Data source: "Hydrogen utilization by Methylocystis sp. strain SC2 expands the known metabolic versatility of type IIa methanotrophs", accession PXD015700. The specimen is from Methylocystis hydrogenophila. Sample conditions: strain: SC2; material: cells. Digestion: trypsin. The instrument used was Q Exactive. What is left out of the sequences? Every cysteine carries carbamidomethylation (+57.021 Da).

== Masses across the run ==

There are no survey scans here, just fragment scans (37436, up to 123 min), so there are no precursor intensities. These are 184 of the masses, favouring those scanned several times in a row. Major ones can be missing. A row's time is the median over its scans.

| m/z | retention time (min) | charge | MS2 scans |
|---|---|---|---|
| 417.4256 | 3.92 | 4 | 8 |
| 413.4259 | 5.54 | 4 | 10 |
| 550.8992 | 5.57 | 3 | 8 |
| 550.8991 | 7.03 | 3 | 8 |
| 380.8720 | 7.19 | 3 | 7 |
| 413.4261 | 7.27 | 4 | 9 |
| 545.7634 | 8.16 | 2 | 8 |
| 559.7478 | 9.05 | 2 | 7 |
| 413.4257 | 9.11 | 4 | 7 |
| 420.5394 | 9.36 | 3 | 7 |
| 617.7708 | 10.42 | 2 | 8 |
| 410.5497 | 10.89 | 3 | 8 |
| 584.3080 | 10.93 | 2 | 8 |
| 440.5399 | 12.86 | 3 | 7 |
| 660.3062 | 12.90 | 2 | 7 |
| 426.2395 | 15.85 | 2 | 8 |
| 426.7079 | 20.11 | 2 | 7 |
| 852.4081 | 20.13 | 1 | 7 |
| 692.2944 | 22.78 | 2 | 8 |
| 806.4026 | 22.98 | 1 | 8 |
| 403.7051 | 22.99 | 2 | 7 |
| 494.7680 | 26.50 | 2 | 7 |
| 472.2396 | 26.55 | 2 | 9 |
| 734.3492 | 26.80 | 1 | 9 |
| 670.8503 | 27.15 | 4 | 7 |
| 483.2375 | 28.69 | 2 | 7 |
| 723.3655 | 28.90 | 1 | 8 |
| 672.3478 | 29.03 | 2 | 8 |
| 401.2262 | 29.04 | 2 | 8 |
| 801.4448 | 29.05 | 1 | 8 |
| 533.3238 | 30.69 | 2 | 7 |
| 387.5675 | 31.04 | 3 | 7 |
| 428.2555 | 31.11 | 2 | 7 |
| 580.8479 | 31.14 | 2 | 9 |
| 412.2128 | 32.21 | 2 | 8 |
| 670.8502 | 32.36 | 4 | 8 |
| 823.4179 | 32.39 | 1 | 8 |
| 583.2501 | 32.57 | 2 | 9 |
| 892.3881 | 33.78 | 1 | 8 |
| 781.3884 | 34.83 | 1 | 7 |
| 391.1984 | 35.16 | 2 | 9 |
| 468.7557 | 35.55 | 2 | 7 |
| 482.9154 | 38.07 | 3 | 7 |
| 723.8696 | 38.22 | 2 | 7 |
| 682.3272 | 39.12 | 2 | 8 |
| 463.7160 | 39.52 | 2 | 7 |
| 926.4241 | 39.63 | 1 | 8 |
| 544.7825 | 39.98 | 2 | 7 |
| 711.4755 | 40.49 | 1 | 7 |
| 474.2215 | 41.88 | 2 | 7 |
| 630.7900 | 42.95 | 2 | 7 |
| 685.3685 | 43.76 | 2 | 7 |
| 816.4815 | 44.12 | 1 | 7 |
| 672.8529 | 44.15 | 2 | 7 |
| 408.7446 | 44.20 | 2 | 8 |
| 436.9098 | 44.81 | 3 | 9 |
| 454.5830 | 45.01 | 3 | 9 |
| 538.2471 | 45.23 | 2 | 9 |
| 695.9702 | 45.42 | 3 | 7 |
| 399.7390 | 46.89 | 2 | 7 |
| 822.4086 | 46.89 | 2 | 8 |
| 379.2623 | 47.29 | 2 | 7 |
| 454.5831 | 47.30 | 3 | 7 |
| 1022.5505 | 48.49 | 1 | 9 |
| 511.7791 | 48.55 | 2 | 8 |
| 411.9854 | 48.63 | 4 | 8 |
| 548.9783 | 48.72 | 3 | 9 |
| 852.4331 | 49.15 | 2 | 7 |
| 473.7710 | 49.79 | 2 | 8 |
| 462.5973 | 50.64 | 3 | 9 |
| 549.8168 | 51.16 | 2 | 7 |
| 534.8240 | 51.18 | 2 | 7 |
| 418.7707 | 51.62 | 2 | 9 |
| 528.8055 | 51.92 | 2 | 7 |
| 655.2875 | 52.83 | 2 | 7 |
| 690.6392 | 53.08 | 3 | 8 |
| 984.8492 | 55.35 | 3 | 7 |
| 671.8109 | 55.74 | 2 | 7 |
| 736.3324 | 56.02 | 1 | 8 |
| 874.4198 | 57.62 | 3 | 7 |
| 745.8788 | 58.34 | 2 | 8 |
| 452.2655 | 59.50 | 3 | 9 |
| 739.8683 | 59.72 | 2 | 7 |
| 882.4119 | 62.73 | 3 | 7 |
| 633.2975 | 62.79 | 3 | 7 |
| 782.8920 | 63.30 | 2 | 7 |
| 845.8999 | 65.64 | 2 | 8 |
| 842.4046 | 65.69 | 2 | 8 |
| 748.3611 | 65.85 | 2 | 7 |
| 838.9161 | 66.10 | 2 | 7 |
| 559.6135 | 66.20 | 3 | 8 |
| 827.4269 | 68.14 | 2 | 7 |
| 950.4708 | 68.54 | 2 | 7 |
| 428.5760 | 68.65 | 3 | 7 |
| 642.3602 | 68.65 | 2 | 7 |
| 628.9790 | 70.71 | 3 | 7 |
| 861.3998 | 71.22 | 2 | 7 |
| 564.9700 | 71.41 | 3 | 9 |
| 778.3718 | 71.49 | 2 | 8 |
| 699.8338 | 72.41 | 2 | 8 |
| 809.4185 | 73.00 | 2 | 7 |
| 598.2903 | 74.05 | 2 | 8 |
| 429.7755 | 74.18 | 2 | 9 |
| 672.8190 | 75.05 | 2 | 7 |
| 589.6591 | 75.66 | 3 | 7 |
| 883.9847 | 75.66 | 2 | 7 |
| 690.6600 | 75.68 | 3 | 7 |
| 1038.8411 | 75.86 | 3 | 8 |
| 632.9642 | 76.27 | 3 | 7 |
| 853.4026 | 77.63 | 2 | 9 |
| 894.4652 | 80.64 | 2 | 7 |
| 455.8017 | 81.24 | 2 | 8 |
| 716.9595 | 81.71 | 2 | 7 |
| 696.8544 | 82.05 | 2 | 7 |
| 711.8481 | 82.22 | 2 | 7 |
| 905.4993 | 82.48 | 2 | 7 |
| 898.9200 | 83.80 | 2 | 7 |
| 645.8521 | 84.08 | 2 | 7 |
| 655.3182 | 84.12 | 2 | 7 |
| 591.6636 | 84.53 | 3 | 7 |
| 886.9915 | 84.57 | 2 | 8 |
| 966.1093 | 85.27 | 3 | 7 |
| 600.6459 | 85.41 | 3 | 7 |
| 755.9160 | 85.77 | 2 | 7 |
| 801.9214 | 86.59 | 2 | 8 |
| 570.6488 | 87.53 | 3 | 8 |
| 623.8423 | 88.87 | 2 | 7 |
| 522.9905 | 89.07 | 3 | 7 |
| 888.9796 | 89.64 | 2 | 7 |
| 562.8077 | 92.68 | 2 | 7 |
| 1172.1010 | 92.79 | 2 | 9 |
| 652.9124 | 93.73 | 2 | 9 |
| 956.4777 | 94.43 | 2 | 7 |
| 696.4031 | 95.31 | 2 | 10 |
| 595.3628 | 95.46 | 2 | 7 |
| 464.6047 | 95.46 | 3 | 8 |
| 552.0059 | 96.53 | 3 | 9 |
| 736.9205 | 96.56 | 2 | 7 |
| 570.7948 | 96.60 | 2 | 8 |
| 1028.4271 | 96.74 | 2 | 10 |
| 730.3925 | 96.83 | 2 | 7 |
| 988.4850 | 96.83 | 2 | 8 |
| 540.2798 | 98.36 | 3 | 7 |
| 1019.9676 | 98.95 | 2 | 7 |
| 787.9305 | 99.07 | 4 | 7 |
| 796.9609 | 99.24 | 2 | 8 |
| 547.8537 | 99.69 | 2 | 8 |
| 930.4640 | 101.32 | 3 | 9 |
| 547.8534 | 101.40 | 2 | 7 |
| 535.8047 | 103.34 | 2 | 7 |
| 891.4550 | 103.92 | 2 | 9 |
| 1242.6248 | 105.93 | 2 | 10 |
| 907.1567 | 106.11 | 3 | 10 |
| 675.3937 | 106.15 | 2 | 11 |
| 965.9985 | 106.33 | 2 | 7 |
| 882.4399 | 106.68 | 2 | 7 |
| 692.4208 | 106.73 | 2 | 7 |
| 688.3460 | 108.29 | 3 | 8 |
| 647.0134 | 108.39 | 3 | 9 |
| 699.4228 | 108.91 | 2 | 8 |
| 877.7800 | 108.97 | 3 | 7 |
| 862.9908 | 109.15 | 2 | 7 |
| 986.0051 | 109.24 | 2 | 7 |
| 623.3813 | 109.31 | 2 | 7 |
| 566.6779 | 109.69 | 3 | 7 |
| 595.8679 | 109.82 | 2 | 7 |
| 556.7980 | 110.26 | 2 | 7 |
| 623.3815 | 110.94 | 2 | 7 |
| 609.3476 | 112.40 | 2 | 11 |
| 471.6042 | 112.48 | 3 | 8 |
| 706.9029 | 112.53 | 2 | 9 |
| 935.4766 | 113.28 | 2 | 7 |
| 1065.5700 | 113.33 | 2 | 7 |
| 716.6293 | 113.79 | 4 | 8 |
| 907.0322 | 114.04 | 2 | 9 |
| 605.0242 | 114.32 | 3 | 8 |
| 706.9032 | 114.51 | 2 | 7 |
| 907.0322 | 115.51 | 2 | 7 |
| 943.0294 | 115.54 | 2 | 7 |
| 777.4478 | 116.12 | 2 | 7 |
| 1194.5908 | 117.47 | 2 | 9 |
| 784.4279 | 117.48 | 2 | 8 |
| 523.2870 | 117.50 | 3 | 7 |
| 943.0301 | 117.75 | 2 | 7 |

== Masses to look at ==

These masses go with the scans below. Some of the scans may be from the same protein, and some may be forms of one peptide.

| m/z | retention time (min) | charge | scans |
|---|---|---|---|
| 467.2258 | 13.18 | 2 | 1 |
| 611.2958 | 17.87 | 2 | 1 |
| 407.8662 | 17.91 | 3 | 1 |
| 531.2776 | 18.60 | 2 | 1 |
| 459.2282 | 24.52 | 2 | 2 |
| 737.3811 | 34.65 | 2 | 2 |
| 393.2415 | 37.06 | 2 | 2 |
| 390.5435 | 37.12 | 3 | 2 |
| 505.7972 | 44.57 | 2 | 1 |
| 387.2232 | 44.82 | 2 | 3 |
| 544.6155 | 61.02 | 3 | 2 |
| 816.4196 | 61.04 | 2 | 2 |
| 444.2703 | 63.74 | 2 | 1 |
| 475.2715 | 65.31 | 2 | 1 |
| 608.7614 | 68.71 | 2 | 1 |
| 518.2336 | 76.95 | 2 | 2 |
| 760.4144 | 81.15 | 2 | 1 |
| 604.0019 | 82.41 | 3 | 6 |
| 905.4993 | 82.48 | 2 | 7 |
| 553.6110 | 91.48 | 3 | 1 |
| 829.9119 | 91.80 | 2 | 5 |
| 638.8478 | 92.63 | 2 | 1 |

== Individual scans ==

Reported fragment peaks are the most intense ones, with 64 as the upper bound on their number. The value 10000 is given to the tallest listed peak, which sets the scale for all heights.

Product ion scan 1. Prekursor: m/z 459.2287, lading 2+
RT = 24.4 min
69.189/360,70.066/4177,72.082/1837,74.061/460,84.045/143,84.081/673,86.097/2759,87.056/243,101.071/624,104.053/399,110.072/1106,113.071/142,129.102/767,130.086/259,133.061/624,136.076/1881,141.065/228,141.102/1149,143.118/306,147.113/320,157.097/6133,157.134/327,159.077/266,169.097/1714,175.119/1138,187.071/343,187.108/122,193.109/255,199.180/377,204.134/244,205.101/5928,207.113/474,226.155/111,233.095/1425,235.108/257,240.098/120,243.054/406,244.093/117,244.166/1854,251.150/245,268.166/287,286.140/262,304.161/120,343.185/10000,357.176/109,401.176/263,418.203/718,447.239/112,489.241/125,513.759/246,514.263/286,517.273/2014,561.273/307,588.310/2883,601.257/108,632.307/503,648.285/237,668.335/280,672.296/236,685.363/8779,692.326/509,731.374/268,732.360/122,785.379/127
Proposed peptide: TMPAVNER - firm
Source protein: META domain-containing protein (EHO51_13895, A0A3G8M754, Methylocystis rosea)
Assigned peaks: 70.066 -> P immonium, 72.082 -> V immonium, 74.061 -> a1, 84.045 -> E-H2O immonium, 87.056 -> N immonium, 104.053 -> M immonium, 141.102 -> internal-PA-CO, 169.097 -> internal-PA, 175.119 -> y1, 205.101 -> a2, 233.095 -> b2, 244.093 -> internal-NE, 268.166 -> internal-PAV, 304.161 -> y2, 343.185 -> y6 2+, 401.176 -> y3-NH3, 418.203 -> y3, 517.273 -> y4, 588.310 -> y5, 668.335 -> y6-NH3, 685.363 -> y6

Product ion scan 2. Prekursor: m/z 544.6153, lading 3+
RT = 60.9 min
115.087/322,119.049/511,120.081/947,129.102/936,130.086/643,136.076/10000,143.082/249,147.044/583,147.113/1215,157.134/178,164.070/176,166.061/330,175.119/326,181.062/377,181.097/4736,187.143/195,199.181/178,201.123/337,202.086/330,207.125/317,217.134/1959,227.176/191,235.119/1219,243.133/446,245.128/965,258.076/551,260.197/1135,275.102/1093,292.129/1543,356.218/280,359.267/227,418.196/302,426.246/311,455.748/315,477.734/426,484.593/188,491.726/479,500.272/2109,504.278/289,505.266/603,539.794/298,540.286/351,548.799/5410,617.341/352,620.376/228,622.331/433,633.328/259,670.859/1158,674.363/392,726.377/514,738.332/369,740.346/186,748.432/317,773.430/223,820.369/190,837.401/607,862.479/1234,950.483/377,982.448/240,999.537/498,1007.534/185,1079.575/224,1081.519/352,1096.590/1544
Proposed peptide: YQPFPHNQNFVLK - firm
Source protein: META domain-containing protein (EHO51_13895, A0A3G8M754, Methylocystis rosea)
Assigned peaks: 120.081 -> F immonium, 129.102 -> y1-H2O, 130.086 -> y1-NH3, 136.076 -> Y immonium, 147.113 -> y1, 207.125 -> internal-PH-CO, 217.134 -> internal-PF-CO, 235.119 -> internal-PH, 245.128 -> internal-PF, 260.197 -> y2, 275.102 -> b2-NH3, 292.129 -> b2, 359.267 -> y3, 500.272 -> y8 2+, 540.286 -> y9-NH3 2+, 548.799 -> y9 2+, 620.376 -> y5, 622.331 -> y10 2+, 670.859 -> y11 2+, 726.377 -> y12-NH3 2+, 738.332 -> internal-PHNQNF, 748.432 -> y6, 862.479 -> y7, 999.537 -> y8, 1096.590 -> y9

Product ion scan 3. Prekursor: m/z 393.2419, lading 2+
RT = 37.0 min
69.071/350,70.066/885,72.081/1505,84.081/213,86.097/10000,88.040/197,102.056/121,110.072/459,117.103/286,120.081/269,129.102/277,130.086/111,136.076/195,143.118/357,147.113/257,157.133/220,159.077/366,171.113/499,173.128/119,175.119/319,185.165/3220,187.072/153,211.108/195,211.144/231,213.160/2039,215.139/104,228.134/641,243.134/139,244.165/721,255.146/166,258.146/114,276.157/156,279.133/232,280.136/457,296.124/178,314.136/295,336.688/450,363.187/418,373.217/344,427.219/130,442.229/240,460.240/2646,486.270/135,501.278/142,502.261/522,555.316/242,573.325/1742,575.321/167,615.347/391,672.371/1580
Proposed peptide: IVIESPK - tentative
Source protein: LPS export ABC transporter periplasmic protein LptC (lptC, A0ABX6ELY6, Methylocystis rosea), if the peptide is right
Assigned peaks: 70.066 -> P immonium, 72.081 -> V immonium, 84.081 -> K-NH3 immonium, 86.097 -> L/I immonium, 102.056 -> E immonium, 129.102 -> y1-H2O, 130.086 -> y1-NH3, 147.113 -> y1, 185.165 -> a2, 213.160 -> b2, 215.139 -> internal-IE-CO, 243.134 -> internal-IE, 244.165 -> y2, 296.124 -> internal-ESP-H2O, 314.136 -> internal-ESP, 427.219 -> internal-IESP, 442.229 -> y4-H2O, 460.240 -> y4, 555.316 -> y5-H2O, 573.325 -> y5

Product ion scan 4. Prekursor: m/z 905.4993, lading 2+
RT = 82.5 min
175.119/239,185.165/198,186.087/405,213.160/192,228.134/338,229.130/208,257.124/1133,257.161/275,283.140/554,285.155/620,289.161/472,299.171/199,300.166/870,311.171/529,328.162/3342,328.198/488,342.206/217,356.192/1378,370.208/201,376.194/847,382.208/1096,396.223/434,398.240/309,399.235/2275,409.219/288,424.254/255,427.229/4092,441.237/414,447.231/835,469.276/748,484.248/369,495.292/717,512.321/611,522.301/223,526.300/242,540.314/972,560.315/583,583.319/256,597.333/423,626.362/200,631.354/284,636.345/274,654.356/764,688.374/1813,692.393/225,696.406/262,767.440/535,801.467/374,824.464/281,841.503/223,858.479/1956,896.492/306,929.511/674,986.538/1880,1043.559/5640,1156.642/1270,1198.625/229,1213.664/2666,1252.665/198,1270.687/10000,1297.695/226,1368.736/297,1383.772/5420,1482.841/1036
Proposed peptide: AAGGAVIGGLGGAGIGALASGGR - firm
Source protein: Glycine zipper domain-containing protein (F7D13_05950, A0ABX6EJN1, Methylocystis rosea)
Assigned peaks: 175.119 -> y1, 185.165 -> internal-VI-CO, 186.087 -> internal-AGG, 213.160 -> internal-VI, 228.134 -> internal-GAV, 229.130 -> a4, 257.124 -> b4, 285.155 -> internal-GGAV, 289.161 -> y3, 299.171 -> internal-LGGA, 300.166 -> a5, 328.162 -> b5, 376.194 -> y4, 399.235 -> a6, 409.219 -> b6-H2O, 427.229 -> b6, 447.231 -> y5, 512.321 -> a7, 522.301 -> b7-H2O, 540.314 -> b7, 560.315 -> y6, 597.333 -> b8, 626.362 -> a9, 631.354 -> y7, 636.345 -> b9-H2O, 654.356 -> b9, 688.374 -> y8, 692.393 -> y17 2+, 767.440 -> b10, 824.464 -> b11, 858.479 -> y10, 896.492 -> precursor-H2O 2+, 929.511 -> y11, 986.538 -> y12, 1043.559 -> y13, 1156.642 -> y14, 1213.664 -> y15, 1252.665 -> y16-H2O, 1270.687 -> y16, 1383.772 -> y17, 1482.841 -> y18

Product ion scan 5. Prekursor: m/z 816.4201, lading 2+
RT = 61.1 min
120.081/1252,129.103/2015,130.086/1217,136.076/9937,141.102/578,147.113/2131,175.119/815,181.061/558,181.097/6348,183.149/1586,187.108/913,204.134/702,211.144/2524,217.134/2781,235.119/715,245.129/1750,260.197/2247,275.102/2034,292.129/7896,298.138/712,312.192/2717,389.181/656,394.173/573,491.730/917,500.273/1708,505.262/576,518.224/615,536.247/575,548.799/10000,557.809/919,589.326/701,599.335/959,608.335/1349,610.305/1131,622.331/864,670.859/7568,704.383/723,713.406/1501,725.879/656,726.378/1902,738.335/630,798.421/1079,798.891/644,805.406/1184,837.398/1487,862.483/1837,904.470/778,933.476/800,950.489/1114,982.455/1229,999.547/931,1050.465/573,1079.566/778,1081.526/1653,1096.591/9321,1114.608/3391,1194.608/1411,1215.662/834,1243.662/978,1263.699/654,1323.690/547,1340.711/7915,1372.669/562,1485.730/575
Same neutral mass as scan 2, at another charge and at about the same time. The peaks in common include scan 2's y2, y7, y8, y8 2+, y9, y9 2+, y10 2+ and y11 2+.
Proposed peptide: YQPFPHNQNFVLK - firm
Source protein: META domain-containing protein (EHO51_13895, A0A3G8M754, Methylocystis rosea)
Assigned peaks: 120.081 -> F immonium, 129.103 -> y1-H2O, 130.086 -> y1-NH3, 136.076 -> Y immonium, 147.113 -> y1, 217.134 -> internal-PF-CO, 235.119 -> internal-PH, 245.129 -> internal-PF, 260.197 -> y2, 275.102 -> b2-NH3, 292.129 -> b2, 389.181 -> b3, 500.273 -> y8 2+, 536.247 -> b4, 548.799 -> y9 2+, 622.331 -> y10 2+, 670.859 -> y11 2+, 726.378 -> y12-NH3 2+, 738.335 -> internal-PHNQNF, 862.483 -> y7, 999.547 -> y8, 1079.566 -> y9-NH3, 1096.591 -> y9, 1243.662 -> y10, 1323.690 -> y11-NH3, 1340.711 -> y11, 1485.730 -> b12

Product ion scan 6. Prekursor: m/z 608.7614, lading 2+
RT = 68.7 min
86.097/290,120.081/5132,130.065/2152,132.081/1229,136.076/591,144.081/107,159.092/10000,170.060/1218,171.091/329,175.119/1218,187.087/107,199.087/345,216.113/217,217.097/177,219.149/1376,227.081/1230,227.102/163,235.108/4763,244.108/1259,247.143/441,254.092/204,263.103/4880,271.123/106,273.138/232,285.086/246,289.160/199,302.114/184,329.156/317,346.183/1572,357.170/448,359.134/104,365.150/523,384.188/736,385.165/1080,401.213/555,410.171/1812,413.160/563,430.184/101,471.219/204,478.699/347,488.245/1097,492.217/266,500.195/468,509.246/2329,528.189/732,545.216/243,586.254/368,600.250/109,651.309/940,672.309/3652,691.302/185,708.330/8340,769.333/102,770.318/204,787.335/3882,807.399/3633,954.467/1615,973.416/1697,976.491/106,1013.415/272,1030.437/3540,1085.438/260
Proposed peptide: WGWDYYGNR - firm
Source protein: Glycine zipper domain-containing protein (F7D13_05950, A0ABX6EJN1, Methylocystis rosea)
Assigned peaks: 136.076 -> Y immonium, 159.092 -> W immonium, 175.119 -> y1, 216.113 -> a2, 244.108 -> b2, 289.160 -> y2, 302.114 -> internal-WD, 329.156 -> y3-NH3, 346.183 -> y3, 359.134 -> internal-GWD, 385.165 -> y6-H2O 2+, 430.184 -> b3, 478.699 -> y7-NH3 2+, 492.217 -> y4-NH3, 509.246 -> y4, 545.216 -> b4, 600.250 -> precursor-NH3 2+, 672.309 -> y5, 769.333 -> y6-H2O, 787.335 -> y6, 973.416 -> y7, 1013.415 -> y8-NH3, 1030.437 -> y8

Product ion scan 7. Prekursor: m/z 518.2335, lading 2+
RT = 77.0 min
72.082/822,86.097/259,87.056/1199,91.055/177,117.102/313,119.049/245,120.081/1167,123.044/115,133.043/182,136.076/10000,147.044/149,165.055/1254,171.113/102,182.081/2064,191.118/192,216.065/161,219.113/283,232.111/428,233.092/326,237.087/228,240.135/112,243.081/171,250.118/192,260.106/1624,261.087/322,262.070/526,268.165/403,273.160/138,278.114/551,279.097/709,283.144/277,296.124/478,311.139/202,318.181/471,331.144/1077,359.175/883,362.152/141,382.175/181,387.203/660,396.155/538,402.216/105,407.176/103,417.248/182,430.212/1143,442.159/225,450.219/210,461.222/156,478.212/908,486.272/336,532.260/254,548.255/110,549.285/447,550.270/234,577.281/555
Proposed peptide: VCVAFYNY - firm
Source protein: Glycine zipper domain-containing protein (F7D13_05950, A0ABX6EJN1, Methylocystis rosea)
Assigned peaks: 72.082 -> V immonium, 87.056 -> N immonium, 120.081 -> F immonium, 133.043 -> C(cam) immonium, 136.076 -> Y immonium, 171.113 -> internal-VA, 182.081 -> y1, 191.118 -> internal-AF-CO, 219.113 -> internal-AF, 232.111 -> a2, 260.106 -> b2, 278.114 -> y2-H2O, 279.097 -> y2-NH3, 283.144 -> internal-FY-CO, 296.124 -> y2, 311.139 -> internal-FY, 318.181 -> internal-VAF, 331.144 -> internal-CVA, 359.175 -> b3, 382.175 -> internal-AFY, 402.216 -> a4, 430.212 -> b4, 442.159 -> y3-NH3, 478.212 -> internal-CVAF, 549.285 -> a5, 577.281 -> b5

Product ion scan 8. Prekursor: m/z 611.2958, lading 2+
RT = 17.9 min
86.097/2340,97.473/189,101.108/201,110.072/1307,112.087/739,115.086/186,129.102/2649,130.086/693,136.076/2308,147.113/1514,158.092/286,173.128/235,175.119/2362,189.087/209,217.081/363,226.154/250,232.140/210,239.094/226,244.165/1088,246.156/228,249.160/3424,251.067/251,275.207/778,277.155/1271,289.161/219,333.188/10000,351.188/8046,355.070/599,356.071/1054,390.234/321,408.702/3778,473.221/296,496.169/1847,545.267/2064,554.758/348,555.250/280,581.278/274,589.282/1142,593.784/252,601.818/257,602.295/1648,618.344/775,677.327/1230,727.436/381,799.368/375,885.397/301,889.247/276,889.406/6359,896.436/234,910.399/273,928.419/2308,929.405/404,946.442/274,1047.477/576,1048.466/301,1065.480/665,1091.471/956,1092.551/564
Proposed peptide: LYEDRPDTGR - firm
Source protein: TIGR01620 family protein (F7D13_15405, A0ABX6ELB0, Methylocystis rosea)
Assigned peaks: 86.097 -> L/I immonium, 112.087 -> R-NH3 immonium, 136.076 -> Y immonium, 158.092 -> y1-NH3, 175.119 -> y1, 189.087 -> internal-DT-CO, 217.081 -> internal-DT, 232.140 -> y2, 249.160 -> a2, 277.155 -> b2, 333.188 -> y3, 351.188 -> y6 2+, 408.702 -> y7 2+, 473.221 -> y8 2+, 545.267 -> y5, 554.758 -> y9 2+, 602.295 -> precursor-H2O 2+, 677.327 -> b5, 799.368 -> y7-NH3, 889.406 -> b7, 928.419 -> y8-NH3, 1047.477 -> b9, 1091.471 -> y9-NH3

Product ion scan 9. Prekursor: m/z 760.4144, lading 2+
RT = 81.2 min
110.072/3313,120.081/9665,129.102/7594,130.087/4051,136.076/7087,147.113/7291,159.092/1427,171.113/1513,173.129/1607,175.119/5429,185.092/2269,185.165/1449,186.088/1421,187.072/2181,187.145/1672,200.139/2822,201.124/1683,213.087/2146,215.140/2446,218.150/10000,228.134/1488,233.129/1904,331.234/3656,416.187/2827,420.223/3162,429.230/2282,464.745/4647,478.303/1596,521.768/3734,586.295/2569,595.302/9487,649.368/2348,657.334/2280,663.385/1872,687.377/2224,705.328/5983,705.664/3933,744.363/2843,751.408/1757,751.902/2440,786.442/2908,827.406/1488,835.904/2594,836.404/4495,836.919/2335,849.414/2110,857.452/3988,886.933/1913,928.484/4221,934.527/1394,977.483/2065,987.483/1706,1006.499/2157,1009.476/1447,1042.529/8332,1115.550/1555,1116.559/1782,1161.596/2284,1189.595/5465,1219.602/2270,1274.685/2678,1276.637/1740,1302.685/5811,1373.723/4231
Proposed peptide: SRGDAVASIANFLAK - firm
Source protein: Lytic murein transglycosylase (F7D13_13030, A0ABX6ELS0, Methylocystis rosea)
Assigned peaks: 120.081 -> F immonium, 129.102 -> y1-H2O, 130.087 -> y1-NH3, 147.113 -> y1, 171.113 -> internal-AV, 186.088 -> internal-AN, 187.072 -> internal-DA, 200.139 -> y2-H2O, 201.124 -> y2-NH3, 218.150 -> y2, 331.234 -> y3, 416.187 -> b4, 420.223 -> b9-H2O 2+, 429.230 -> b9 2+, 464.745 -> b10 2+, 478.303 -> y4, 521.768 -> b11 2+, 586.295 -> b6, 595.302 -> b12 2+, 657.334 -> b7, 663.385 -> y6, 744.363 -> b8, 751.408 -> precursor-H2O 2+, 751.902 -> precursor-NH3 2+, 857.452 -> b9, 928.484 -> b10, 934.527 -> y9, 1042.529 -> b11, 1161.596 -> a12, 1189.595 -> b12, 1274.685 -> a13, 1302.685 -> b13, 1373.723 -> b14

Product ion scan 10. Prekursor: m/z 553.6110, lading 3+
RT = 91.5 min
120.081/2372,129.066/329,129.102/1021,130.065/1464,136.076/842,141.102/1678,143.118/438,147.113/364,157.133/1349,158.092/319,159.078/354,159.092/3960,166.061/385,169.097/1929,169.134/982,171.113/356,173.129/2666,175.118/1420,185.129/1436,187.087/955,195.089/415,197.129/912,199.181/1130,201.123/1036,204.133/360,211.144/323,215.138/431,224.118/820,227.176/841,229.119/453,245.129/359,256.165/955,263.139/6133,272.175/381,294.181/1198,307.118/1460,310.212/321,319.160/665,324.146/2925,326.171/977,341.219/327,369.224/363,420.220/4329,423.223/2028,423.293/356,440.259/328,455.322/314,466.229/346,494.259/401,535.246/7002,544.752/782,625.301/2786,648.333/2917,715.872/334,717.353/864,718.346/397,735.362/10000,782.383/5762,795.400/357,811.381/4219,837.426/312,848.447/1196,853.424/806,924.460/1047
Proposed peptide: APPVEMWISIDSTGR - firm
Source protein: META domain-containing protein (EHO51_13895, A0A3G8M754, Methylocystis rosea)
Assigned peaks: 141.102 -> a2, 158.092 -> y1-NH3, 159.078 -> internal-TG, 159.092 -> W immonium, 169.097 -> b2, 169.134 -> internal-PV-CO, 173.129 -> internal-IS-CO, 175.118 -> y1, 197.129 -> internal-PV, 201.123 -> internal-IS, 229.119 -> internal-VE, 294.181 -> internal-PPV, 326.171 -> internal-PVE, 420.220 -> y4, 423.223 -> internal-PPVE, 494.259 -> b5, 535.246 -> y5, 625.301 -> b6, 648.333 -> y6, 717.353 -> y7-H2O, 735.362 -> y7, 811.381 -> b7, 848.447 -> y8, 924.460 -> b8

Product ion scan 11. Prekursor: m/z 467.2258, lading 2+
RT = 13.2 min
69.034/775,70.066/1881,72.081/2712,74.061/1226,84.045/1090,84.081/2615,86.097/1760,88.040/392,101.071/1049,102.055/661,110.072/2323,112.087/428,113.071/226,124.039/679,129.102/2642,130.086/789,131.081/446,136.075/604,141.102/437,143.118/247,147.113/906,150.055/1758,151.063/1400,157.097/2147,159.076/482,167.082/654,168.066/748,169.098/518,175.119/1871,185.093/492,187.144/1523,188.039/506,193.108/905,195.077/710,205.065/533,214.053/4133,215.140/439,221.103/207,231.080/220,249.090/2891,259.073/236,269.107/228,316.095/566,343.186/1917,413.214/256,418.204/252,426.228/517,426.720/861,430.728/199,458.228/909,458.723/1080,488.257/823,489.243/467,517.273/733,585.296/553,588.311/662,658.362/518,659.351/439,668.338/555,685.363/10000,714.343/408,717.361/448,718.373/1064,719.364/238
Relative to scan 1, this peptide measures about 15.99 Da heavier. The peaks in common include that scan's y1, y3, y4, y5, y6 and y6 2+. Shifted by that mass: scan 1's b2 to 249.090.
Proposed peptide: TM(ox)PAVNER - firm
Source protein: META domain-containing protein (EHO51_13895, A0A3G8M754, Methylocystis rosea)
Assigned peaks: 70.066 -> P immonium, 72.081 -> V immonium, 74.061 -> a1, 84.045 -> E-H2O immonium, 102.055 -> E immonium, 112.087 -> R-NH3 immonium, 175.119 -> y1, 185.093 -> b2-CH4SO, 231.080 -> b2-H2O, 249.090 -> b2, 343.186 -> y6 2+, 418.204 -> y3, 517.273 -> y4, 588.311 -> y5, 668.338 -> y6-NH3, 685.363 -> y6

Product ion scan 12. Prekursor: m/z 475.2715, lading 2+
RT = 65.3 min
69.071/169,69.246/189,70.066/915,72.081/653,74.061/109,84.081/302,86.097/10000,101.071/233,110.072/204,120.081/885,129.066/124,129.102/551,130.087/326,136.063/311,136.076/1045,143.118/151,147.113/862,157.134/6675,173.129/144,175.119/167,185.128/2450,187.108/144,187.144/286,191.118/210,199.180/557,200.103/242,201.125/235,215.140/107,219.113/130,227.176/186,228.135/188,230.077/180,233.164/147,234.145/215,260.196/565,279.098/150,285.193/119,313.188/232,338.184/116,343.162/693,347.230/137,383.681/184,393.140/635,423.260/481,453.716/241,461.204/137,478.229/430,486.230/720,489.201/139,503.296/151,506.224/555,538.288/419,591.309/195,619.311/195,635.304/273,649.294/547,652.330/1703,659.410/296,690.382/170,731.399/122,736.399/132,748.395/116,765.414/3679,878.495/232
Proposed peptide: ALLNDYLK - firm
Source protein: TIGR01620 family protein (F7D13_15405, A0ABX6ELB0, Methylocystis rosea)
Assigned peaks: 84.081 -> K-NH3 immonium, 86.097 -> L/I immonium, 129.102 -> y1-H2O, 130.087 -> y1-NH3, 136.076 -> Y immonium, 147.113 -> y1, 157.134 -> a2, 185.128 -> b2, 199.180 -> internal-LL-CO, 227.176 -> internal-LL, 228.135 -> internal-LN, 230.077 -> internal-ND, 260.196 -> y2, 279.098 -> internal-DY, 343.162 -> internal-LND, 393.140 -> internal-NDY, 423.260 -> y3, 506.224 -> internal-LNDY, 538.288 -> y4, 635.304 -> y5-NH3, 652.330 -> y5, 765.414 -> y6, 878.495 -> y7

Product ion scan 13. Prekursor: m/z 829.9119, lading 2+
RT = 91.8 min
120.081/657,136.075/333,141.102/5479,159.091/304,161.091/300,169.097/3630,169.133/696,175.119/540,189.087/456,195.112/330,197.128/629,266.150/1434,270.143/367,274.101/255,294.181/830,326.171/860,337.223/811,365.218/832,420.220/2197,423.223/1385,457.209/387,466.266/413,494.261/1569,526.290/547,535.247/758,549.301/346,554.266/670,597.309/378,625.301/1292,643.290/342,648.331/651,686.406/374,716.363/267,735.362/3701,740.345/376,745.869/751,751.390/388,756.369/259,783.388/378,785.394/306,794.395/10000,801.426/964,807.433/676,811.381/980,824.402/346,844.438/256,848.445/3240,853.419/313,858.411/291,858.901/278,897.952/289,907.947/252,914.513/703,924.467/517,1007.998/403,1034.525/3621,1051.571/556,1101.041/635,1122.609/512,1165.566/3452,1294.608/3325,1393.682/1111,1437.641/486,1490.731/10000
Same neutral mass as scan 10, in a different charge state and at about the same time. Shared peaks include scan 10's b7, b8, y1, y4, y5, y6, y7 and y8.
Proposed peptide: APPVEMWISIDSTGR - firm
Source protein: META domain-containing protein (EHO51_13895, A0A3G8M754, Methylocystis rosea)
Assigned peaks: 141.102 -> a2, 159.091 -> W immonium, 161.091 -> internal-ST-CO, 169.097 -> b2, 169.133 -> internal-PV-CO, 175.119 -> y1, 189.087 -> internal-ST, 195.112 -> internal-PP, 197.128 -> internal-PV, 266.150 -> b3, 294.181 -> internal-PPV, 326.171 -> internal-PVE, 337.223 -> a4, 365.218 -> b4, 420.220 -> y4, 423.223 -> internal-PPVE, 457.209 -> internal-PVEM, 466.266 -> a5, 494.261 -> b5, 535.247 -> y5, 554.266 -> internal-PPVEM, 597.309 -> a6, 625.301 -> b6, 643.290 -> internal-PVEMW, 648.331 -> y6, 735.362 -> y7, 740.345 -> internal-PPVEMW, 745.869 -> y13 2+, 756.369 -> internal-PVEMWI, 783.388 -> a7, 785.394 -> y14-H2O 2+, 794.395 -> y14 2+, 811.381 -> b7, 848.445 -> y8, 924.467 -> b8, 1034.525 -> y9, 1165.566 -> y10, 1294.608 -> y11, 1393.682 -> y12, 1490.731 -> y13

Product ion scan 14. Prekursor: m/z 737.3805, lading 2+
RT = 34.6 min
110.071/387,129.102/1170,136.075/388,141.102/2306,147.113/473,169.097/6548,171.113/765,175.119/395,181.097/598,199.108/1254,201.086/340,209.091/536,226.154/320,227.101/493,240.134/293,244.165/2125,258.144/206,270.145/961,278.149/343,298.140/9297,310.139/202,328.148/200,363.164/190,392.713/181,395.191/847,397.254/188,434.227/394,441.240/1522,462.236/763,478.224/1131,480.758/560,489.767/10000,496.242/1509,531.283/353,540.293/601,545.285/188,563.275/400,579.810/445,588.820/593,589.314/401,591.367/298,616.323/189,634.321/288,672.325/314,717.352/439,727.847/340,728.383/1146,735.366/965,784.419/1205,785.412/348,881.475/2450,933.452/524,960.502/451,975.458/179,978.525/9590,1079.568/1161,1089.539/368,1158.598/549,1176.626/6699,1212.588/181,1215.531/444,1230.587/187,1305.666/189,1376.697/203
Proposed peptide: unknown

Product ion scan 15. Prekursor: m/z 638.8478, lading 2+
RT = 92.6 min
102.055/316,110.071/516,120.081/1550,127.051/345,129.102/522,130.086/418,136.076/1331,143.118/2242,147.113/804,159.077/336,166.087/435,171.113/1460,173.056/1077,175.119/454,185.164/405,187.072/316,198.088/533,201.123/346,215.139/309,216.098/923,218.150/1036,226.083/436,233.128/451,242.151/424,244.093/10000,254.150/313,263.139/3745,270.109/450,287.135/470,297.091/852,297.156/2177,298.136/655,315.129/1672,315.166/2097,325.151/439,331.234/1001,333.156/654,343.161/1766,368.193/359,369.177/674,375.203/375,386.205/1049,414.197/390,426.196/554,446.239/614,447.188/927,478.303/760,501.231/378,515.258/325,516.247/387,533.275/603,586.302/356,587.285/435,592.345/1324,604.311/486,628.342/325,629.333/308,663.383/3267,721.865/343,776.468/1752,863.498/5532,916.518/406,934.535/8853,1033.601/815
Relative to scan 9, the neutral mass is about 243.13 Da lighter. Recurring here: that scan's y1, y2, y3, y4, y6 and y9. Moved by the same mass: scan 9's b4 to 173.056 (b2 here), b6 to 343.161 (b4 here), b7 to 414.197 (b5 here), b8 to 501.231 (b6 here).
Proposed peptide: GDAVASIANFLAK - firm
Source protein: Lytic murein transglycosylase (F7D13_13030, A0ABX6ELS0, Methylocystis rosea)
Assigned peaks: 120.081 -> F immonium, 129.102 -> y1-H2O, 130.086 -> y1-NH3, 143.118 -> internal-AV-CO, 147.113 -> y1, 159.077 -> internal-AS, 171.113 -> internal-AV, 173.056 -> b2, 187.072 -> internal-DA, 201.123 -> y2-NH3, 216.098 -> a3, 218.150 -> y2, 226.083 -> b3-H2O, 242.151 -> internal-AVA, 244.093 -> b3, 315.166 -> a4, 325.151 -> b4-H2O, 331.234 -> y3, 333.156 -> internal-ANF, 343.161 -> b4, 375.203 -> internal-NFL, 386.205 -> a5, 414.197 -> b5, 446.239 -> internal-IANF, 478.303 -> y4, 501.231 -> b6, 592.345 -> y5, 663.383 -> y6, 776.468 -> y7, 863.498 -> y8, 916.518 -> y9-H2O, 934.535 -> y9, 1033.601 -> y10

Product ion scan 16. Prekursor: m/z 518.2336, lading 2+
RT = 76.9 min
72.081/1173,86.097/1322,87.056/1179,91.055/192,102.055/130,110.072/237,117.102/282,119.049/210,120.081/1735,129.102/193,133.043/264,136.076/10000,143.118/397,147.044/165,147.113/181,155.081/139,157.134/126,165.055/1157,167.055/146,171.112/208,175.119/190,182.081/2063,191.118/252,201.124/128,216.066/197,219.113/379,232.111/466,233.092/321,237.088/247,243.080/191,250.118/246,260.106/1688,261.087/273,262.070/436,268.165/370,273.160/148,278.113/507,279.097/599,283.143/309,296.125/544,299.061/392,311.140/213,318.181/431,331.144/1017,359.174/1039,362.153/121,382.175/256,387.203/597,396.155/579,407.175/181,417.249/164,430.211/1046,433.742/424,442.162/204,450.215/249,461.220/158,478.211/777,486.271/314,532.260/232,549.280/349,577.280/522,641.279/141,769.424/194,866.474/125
The same precursor as scan 7 and at about the same time. Shared peaks include that scan's b2, b3, b4, b5, y1 and y2.
Proposed peptide: VCVAFYNY - firm
Source protein: Glycine zipper domain-containing protein (F7D13_05950, A0ABX6EJN1, Methylocystis rosea)
Assigned peaks: 72.081 -> V immonium, 87.056 -> N immonium, 120.081 -> F immonium, 133.043 -> C(cam) immonium, 136.076 -> Y immonium, 143.118 -> internal-VA-CO, 171.112 -> internal-VA, 182.081 -> y1, 191.118 -> internal-AF-CO, 219.113 -> internal-AF, 232.111 -> a2, 260.106 -> b2, 278.113 -> y2-H2O, 279.097 -> y2-NH3, 283.143 -> internal-FY-CO, 296.125 -> y2, 311.140 -> internal-FY, 318.181 -> internal-VAF, 331.144 -> internal-CVA, 359.174 -> b3, 382.175 -> internal-AFY, 430.211 -> b4, 442.162 -> y3-NH3, 478.211 -> internal-CVAF, 577.280 -> b5

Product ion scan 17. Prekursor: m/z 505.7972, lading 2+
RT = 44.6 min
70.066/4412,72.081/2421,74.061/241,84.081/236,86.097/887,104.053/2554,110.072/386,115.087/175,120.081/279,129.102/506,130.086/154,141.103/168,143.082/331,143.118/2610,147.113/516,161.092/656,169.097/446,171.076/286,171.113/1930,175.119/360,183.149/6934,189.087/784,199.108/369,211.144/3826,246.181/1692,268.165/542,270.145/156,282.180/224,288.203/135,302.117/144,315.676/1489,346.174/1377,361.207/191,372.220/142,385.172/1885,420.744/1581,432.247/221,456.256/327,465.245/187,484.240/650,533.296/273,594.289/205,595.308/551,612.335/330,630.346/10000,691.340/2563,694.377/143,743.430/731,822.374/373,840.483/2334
Proposed peptide: VAPLPTADVK - firm
Source protein: Lytic murein transglycosylase (F7D13_13030, A0ABX6ELS0, Methylocystis rosea)
Assigned peaks: 70.066 -> P immonium, 72.081 -> V immonium, 74.061 -> T immonium, 84.081 -> K-NH3 immonium, 86.097 -> L/I immonium, 129.102 -> y1-H2O, 130.086 -> y1-NH3, 141.103 -> internal-AP-CO, 143.118 -> a2, 147.113 -> y1, 169.097 -> internal-AP, 171.113 -> b2, 183.149 -> internal-PL-CO, 199.108 -> internal-PT, 211.144 -> internal-PL, 246.181 -> y2, 268.165 -> b3, 270.145 -> internal-PTA, 282.180 -> internal-APL, 315.676 -> y6 2+, 361.207 -> y3, 372.220 -> y7 2+, 385.172 -> internal-PTAD, 420.744 -> y8 2+, 432.247 -> y4, 484.240 -> internal-PTADV, 533.296 -> y5, 595.308 -> internal-PLPTAD, 612.335 -> y6-H2O, 630.346 -> y6, 743.430 -> y7, 840.483 -> y8

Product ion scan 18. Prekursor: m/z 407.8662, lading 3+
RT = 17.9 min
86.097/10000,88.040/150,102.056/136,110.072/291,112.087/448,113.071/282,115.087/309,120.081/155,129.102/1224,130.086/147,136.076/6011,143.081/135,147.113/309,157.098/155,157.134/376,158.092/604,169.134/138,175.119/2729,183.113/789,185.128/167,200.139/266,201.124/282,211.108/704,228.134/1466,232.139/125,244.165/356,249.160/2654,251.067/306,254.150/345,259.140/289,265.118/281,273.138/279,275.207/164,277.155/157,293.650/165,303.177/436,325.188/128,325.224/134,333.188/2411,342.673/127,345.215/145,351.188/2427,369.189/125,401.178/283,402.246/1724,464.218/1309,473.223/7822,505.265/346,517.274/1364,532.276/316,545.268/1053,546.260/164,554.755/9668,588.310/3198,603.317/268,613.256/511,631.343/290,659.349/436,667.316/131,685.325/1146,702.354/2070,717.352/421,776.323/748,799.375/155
The same neutral mass as scan 8, at another charge and at about the same time. Recurring here: scan 8's b2, y1, y2, y3, y5, y6 2+, y8 2+ and y9 2+.
Proposed peptide: LYEDRPDTGR - firm
Source protein: TIGR01620 family protein (F7D13_15405, A0ABX6ELB0, Methylocystis rosea)
Assigned peaks: 86.097 -> L/I immonium, 88.040 -> D immonium, 102.056 -> E immonium, 112.087 -> R-NH3 immonium, 136.076 -> Y immonium, 158.092 -> y1-NH3, 175.119 -> y1, 232.139 -> y2, 249.160 -> a2, 273.138 -> y5 2+, 277.155 -> b2, 333.188 -> y3, 342.673 -> y6-NH3 2+, 351.188 -> y6 2+, 369.189 -> internal-DRP, 401.178 -> internal-EDR, 464.218 -> y8-H2O 2+, 473.223 -> y8 2+, 545.268 -> y5, 554.755 -> y9 2+, 799.375 -> y7-NH3
Apparently also in the isolation window: GVAAGVEGR [z=2] - 157.098 -> b2, 228.134 -> b3, 517.274 -> y5, 588.310 -> y6, 659.349 -> y7

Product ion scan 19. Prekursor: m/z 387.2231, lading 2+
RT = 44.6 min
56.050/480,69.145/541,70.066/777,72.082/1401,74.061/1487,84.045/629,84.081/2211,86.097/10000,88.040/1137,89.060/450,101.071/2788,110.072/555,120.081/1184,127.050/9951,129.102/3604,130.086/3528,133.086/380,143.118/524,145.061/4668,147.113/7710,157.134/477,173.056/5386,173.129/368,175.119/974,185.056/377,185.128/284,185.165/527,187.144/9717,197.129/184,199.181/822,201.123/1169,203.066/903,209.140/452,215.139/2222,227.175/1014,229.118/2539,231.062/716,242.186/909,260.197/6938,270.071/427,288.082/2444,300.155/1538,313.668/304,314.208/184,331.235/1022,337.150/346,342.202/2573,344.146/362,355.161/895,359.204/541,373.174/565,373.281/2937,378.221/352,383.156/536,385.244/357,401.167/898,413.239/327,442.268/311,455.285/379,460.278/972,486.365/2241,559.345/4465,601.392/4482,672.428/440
Proposed peptide: GDDLILK - firm
Source protein: META domain-containing protein (EHO51_13895, A0A3G8M754, Methylocystis rosea)
Assigned peaks: 84.081 -> K-NH3 immonium, 86.097 -> L/I immonium, 88.040 -> D immonium, 129.102 -> y1-H2O, 130.086 -> y1-NH3, 145.061 -> a2, 147.113 -> y1, 173.056 -> b2, 199.181 -> internal-LI-CO, 201.123 -> internal-DL-CO, 203.066 -> internal-DD-CO, 227.175 -> internal-LI, 229.118 -> internal-DL, 231.062 -> internal-DD, 242.186 -> y2-H2O, 260.197 -> y2, 270.071 -> b3-H2O, 288.082 -> b3, 342.202 -> internal-DLI, 344.146 -> internal-DDL, 373.174 -> a4, 373.281 -> y3, 378.221 -> precursor-H2O 2+, 383.156 -> b4-H2O, 401.167 -> b4, 455.285 -> internal-DLIL, 486.365 -> y4, 601.392 -> y5
Apparently also in the isolation window: TLVEALK [z=2] - 215.139 -> b2, 314.208 -> b3, 331.235 -> y3, 460.278 -> y4, 559.345 -> y5, 672.428 -> y6

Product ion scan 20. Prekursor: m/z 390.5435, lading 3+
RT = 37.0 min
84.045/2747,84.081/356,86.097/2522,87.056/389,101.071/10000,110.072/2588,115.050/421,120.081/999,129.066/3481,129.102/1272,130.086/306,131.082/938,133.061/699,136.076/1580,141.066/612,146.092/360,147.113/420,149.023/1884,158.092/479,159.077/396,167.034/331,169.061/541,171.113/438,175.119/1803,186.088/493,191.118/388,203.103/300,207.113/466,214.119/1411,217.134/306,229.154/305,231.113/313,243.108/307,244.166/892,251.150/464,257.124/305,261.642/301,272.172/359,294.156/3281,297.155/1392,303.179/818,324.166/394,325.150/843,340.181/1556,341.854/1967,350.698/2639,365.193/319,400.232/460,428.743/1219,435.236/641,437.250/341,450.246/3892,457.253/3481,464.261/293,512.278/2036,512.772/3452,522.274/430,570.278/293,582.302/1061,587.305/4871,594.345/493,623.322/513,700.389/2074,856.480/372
Proposed peptide: GAQGGVLHFQR - firm
Source protein: META domain-containing protein (EHO51_13895, A0A3G8M754, Methylocystis rosea)
Assigned peaks: 84.045 -> Q-NH3 immonium, 86.097 -> L/I immonium, 87.056 -> internal-GG-CO, 101.071 -> a2, 110.072 -> H immonium, 115.050 -> internal-GG, 120.081 -> F immonium, 129.066 -> b2, 158.092 -> y1-NH3, 175.119 -> y1, 186.088 -> internal-QG, 214.119 -> internal-GGV, 243.108 -> internal-QGG, 251.150 -> internal-LH, 257.124 -> b3, 294.156 -> y4 2+, 303.179 -> y2, 350.698 -> y5 2+, 400.232 -> y6 2+, 428.743 -> y7 2+, 450.246 -> y3, 457.253 -> y8 2+, 512.772 -> y9-NH3 2+, 570.278 -> y4-NH3, 587.305 -> y4, 700.389 -> y5, 856.480 -> y7

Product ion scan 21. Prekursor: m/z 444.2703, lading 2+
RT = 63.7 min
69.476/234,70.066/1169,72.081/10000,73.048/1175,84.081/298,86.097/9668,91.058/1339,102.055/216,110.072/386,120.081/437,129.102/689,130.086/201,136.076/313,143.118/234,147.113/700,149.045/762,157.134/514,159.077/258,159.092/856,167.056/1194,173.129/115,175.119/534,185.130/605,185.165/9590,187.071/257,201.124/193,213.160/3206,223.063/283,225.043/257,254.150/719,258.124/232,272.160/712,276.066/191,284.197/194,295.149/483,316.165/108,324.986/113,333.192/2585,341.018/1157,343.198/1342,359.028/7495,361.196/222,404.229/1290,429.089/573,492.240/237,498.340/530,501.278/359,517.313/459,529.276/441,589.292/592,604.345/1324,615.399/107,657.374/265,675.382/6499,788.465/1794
Proposed peptide: VLASLAWK - firm
Source protein: Lytic murein transglycosylase (F7D13_13030, A0ABX6ELS0, Methylocystis rosea)
Assigned peaks: 72.081 -> V immonium, 84.081 -> K-NH3 immonium, 86.097 -> L/I immonium, 129.102 -> y1-H2O, 130.086 -> y1-NH3, 147.113 -> y1, 157.134 -> internal-LA-CO, 159.077 -> internal-AS, 159.092 -> W immonium, 173.129 -> internal-SL-CO, 185.130 -> internal-LA, 185.165 -> a2, 201.124 -> internal-SL, 213.160 -> b2, 254.150 -> internal-LAS-H2O, 258.124 -> internal-AW, 272.160 -> internal-LAS, 284.197 -> b3, 316.165 -> y2-NH3, 333.192 -> y2, 343.198 -> internal-ASLA, 404.229 -> y3, 517.313 -> y4, 604.345 -> y5, 657.374 -> y6-H2O, 675.382 -> y6, 788.465 -> y7

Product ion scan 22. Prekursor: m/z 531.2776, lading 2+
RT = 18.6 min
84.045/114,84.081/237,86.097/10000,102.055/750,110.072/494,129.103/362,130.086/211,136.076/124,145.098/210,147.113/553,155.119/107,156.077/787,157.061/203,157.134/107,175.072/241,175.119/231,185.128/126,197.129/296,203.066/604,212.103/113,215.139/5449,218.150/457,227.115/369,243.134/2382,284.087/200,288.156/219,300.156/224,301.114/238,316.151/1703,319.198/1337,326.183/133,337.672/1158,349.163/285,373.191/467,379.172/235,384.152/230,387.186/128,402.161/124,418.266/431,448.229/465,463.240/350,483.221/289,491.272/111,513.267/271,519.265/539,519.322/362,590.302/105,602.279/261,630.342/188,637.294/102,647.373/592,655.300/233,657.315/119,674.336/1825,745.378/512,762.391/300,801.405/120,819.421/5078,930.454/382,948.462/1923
Proposed peptide: LEGDQTVTAK - firm
Source protein: TIGR01620 family protein (F7D13_15405, A0ABX6ELB0, Methylocystis rosea)
Assigned peaks: 84.045 -> E-H2O immonium, 84.081 -> K-NH3 immonium, 86.097 -> L/I immonium, 102.055 -> E immonium, 129.103 -> y1-H2O, 130.086 -> y1-NH3, 147.113 -> y1, 215.139 -> a2, 218.150 -> y2, 243.134 -> b2, 300.156 -> b3, 301.114 -> internal-GDQ, 319.198 -> y3, 373.191 -> y7-NH3 2+, 402.161 -> internal-GDQT, 418.266 -> y4, 630.342 -> y6-NH3, 647.373 -> y6, 745.378 -> y7-NH3, 801.405 -> y8-H2O, 819.421 -> y8, 930.454 -> y9-H2O, 948.462 -> y9

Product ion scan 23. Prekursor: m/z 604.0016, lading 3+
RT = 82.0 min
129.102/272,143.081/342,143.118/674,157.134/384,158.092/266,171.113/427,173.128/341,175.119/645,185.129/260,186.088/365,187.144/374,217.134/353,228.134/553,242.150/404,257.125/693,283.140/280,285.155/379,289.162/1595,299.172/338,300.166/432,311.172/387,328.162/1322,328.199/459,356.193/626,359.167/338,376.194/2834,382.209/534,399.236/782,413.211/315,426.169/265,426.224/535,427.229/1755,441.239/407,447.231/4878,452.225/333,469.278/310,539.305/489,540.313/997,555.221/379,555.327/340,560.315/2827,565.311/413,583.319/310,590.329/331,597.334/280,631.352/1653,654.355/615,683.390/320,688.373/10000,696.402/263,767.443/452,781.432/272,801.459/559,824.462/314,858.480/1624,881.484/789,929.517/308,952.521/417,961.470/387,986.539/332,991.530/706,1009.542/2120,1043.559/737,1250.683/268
Same neutral mass as scan 4, in a different charge state. The peaks in common include that scan's y5, y6, y7, y8, y10, y11, y12 and y13.
Proposed peptide: AAGGAVIGGLGGAGIGALASGGR - firm
Source protein: Glycine zipper domain-containing protein (F7D13_05950, A0ABX6EJN1, Methylocystis rosea)
Assigned peaks: 143.081 -> b2, 143.118 -> internal-AV-CO, 157.134 -> internal-AL-CO, 158.092 -> y1-NH3, 171.113 -> internal-AV, 175.119 -> y1, 185.129 -> internal-AL, 186.088 -> internal-AGG, 228.134 -> internal-GAV, 242.150 -> internal-AGI, 257.125 -> b4, 285.155 -> internal-GGAV, 289.162 -> y3, 299.172 -> internal-LGGA, 300.166 -> a5, 328.162 -> b5, 359.167 -> y4-NH3, 376.194 -> y4, 399.236 -> a6, 427.229 -> b6, 447.231 -> y5, 540.313 -> b7, 560.315 -> y6, 597.334 -> b8, 631.352 -> y7, 654.355 -> b9, 688.373 -> y8, 767.443 -> b10, 801.459 -> y9, 824.462 -> b11, 858.480 -> y10, 881.484 -> b12, 929.517 -> y11, 952.521 -> b13, 986.539 -> y12, 991.530 -> b14-H2O, 1009.542 -> b14, 1043.559 -> y13, 1250.683 -> b17

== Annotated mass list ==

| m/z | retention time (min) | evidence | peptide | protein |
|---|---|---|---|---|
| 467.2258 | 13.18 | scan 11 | TM(ox)PAVNER | META domain-containing protein (A0A3G8M754) |
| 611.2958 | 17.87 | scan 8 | LYEDRPDTGR | TIGR01620 family protein (A0ABX6ELB0) |
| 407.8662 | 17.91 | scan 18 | LYEDRPDTGR | TIGR01620 family protein (A0ABX6ELB0) |
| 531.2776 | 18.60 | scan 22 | LEGDQTVTAK | TIGR01620 family protein (A0ABX6ELB0) |
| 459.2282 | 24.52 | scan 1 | TMPAVNER | META domain-containing protein (A0A3G8M754) |
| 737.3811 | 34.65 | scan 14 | no label | - |
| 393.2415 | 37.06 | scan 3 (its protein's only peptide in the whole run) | IVIESPK (uncertain) | lptC, if the peptide is right (rests on one peptide) |
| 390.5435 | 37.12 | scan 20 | GAQGGVLHFQR | META domain-containing protein (A0A3G8M754) |
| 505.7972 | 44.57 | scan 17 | VAPLPTADVK | Lytic murein transglycosylase (A0ABX6ELS0) |
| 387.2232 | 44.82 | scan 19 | GDDLILK | META domain-containing protein (A0A3G8M754) |
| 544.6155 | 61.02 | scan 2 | YQPFPHNQNFVLK | META domain-containing protein (A0A3G8M754) |
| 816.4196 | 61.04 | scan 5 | YQPFPHNQNFVLK | META domain-containing protein (A0A3G8M754) |
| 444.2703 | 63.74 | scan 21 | VLASLAWK | Lytic murein transglycosylase (A0ABX6ELS0) |
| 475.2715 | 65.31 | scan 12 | ALLNDYLK | TIGR01620 family protein (A0ABX6ELB0) |
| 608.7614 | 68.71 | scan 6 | WGWDYYGNR | Glycine zipper domain-containing protein (A0ABX6EJN1) |
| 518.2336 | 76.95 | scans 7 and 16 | VCVAFYNY | Glycine zipper domain-containing protein (A0ABX6EJN1) |
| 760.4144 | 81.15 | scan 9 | SRGDAVASIANFLAK | Lytic murein transglycosylase (A0ABX6ELS0) |
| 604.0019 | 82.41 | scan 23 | AAGGAVIGGLGGAGIGALASGGR | Glycine zipper domain-containing protein (A0ABX6EJN1) |
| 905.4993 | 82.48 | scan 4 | AAGGAVIGGLGGAGIGALASGGR | Glycine zipper domain-containing protein (A0ABX6EJN1) |
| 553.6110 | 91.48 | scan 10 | APPVEMWISIDSTGR | META domain-containing protein (A0A3G8M754) |
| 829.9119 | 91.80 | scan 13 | APPVEMWISIDSTGR | META domain-containing protein (A0A3G8M754) |
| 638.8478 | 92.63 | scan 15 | GDAVASIANFLAK | Lytic murein transglycosylase (A0ABX6ELS0) |

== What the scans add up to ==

- Scans 1, 2, 5, 10, 11, 13, 19 and 20: 5 peptides of META domain-containing protein (EHO51_13895, A0A3G8M754, Methylocystis rosea). These scans cover residues 58-70, 76-90, 115-122 and 149-166 of its 168 residues.
- Scans 4, 6, 7, 16 and 23: 3 peptides of Glycine zipper domain-containing protein (F7D13_05950, A0ABX6EJN1, Methylocystis rosea). These scans cover residues 27-49 and 80-96 of its 96 residues.
- Scans 8, 12, 18 and 22: 3 peptides of TIGR01620 family protein (F7D13_15405, A0ABX6ELB0, Methylocystis rosea). These scans cover residues 14-23, 175-184 and 187-194 of its 358 residues.
- Scans 9, 15, 17 and 21: 4 peptides of Lytic murein transglycosylase (F7D13_13030, A0ABX6ELS0, Methylocystis rosea). These scans cover residues 151-158, 222-236 and 341-350 of its 405 residues.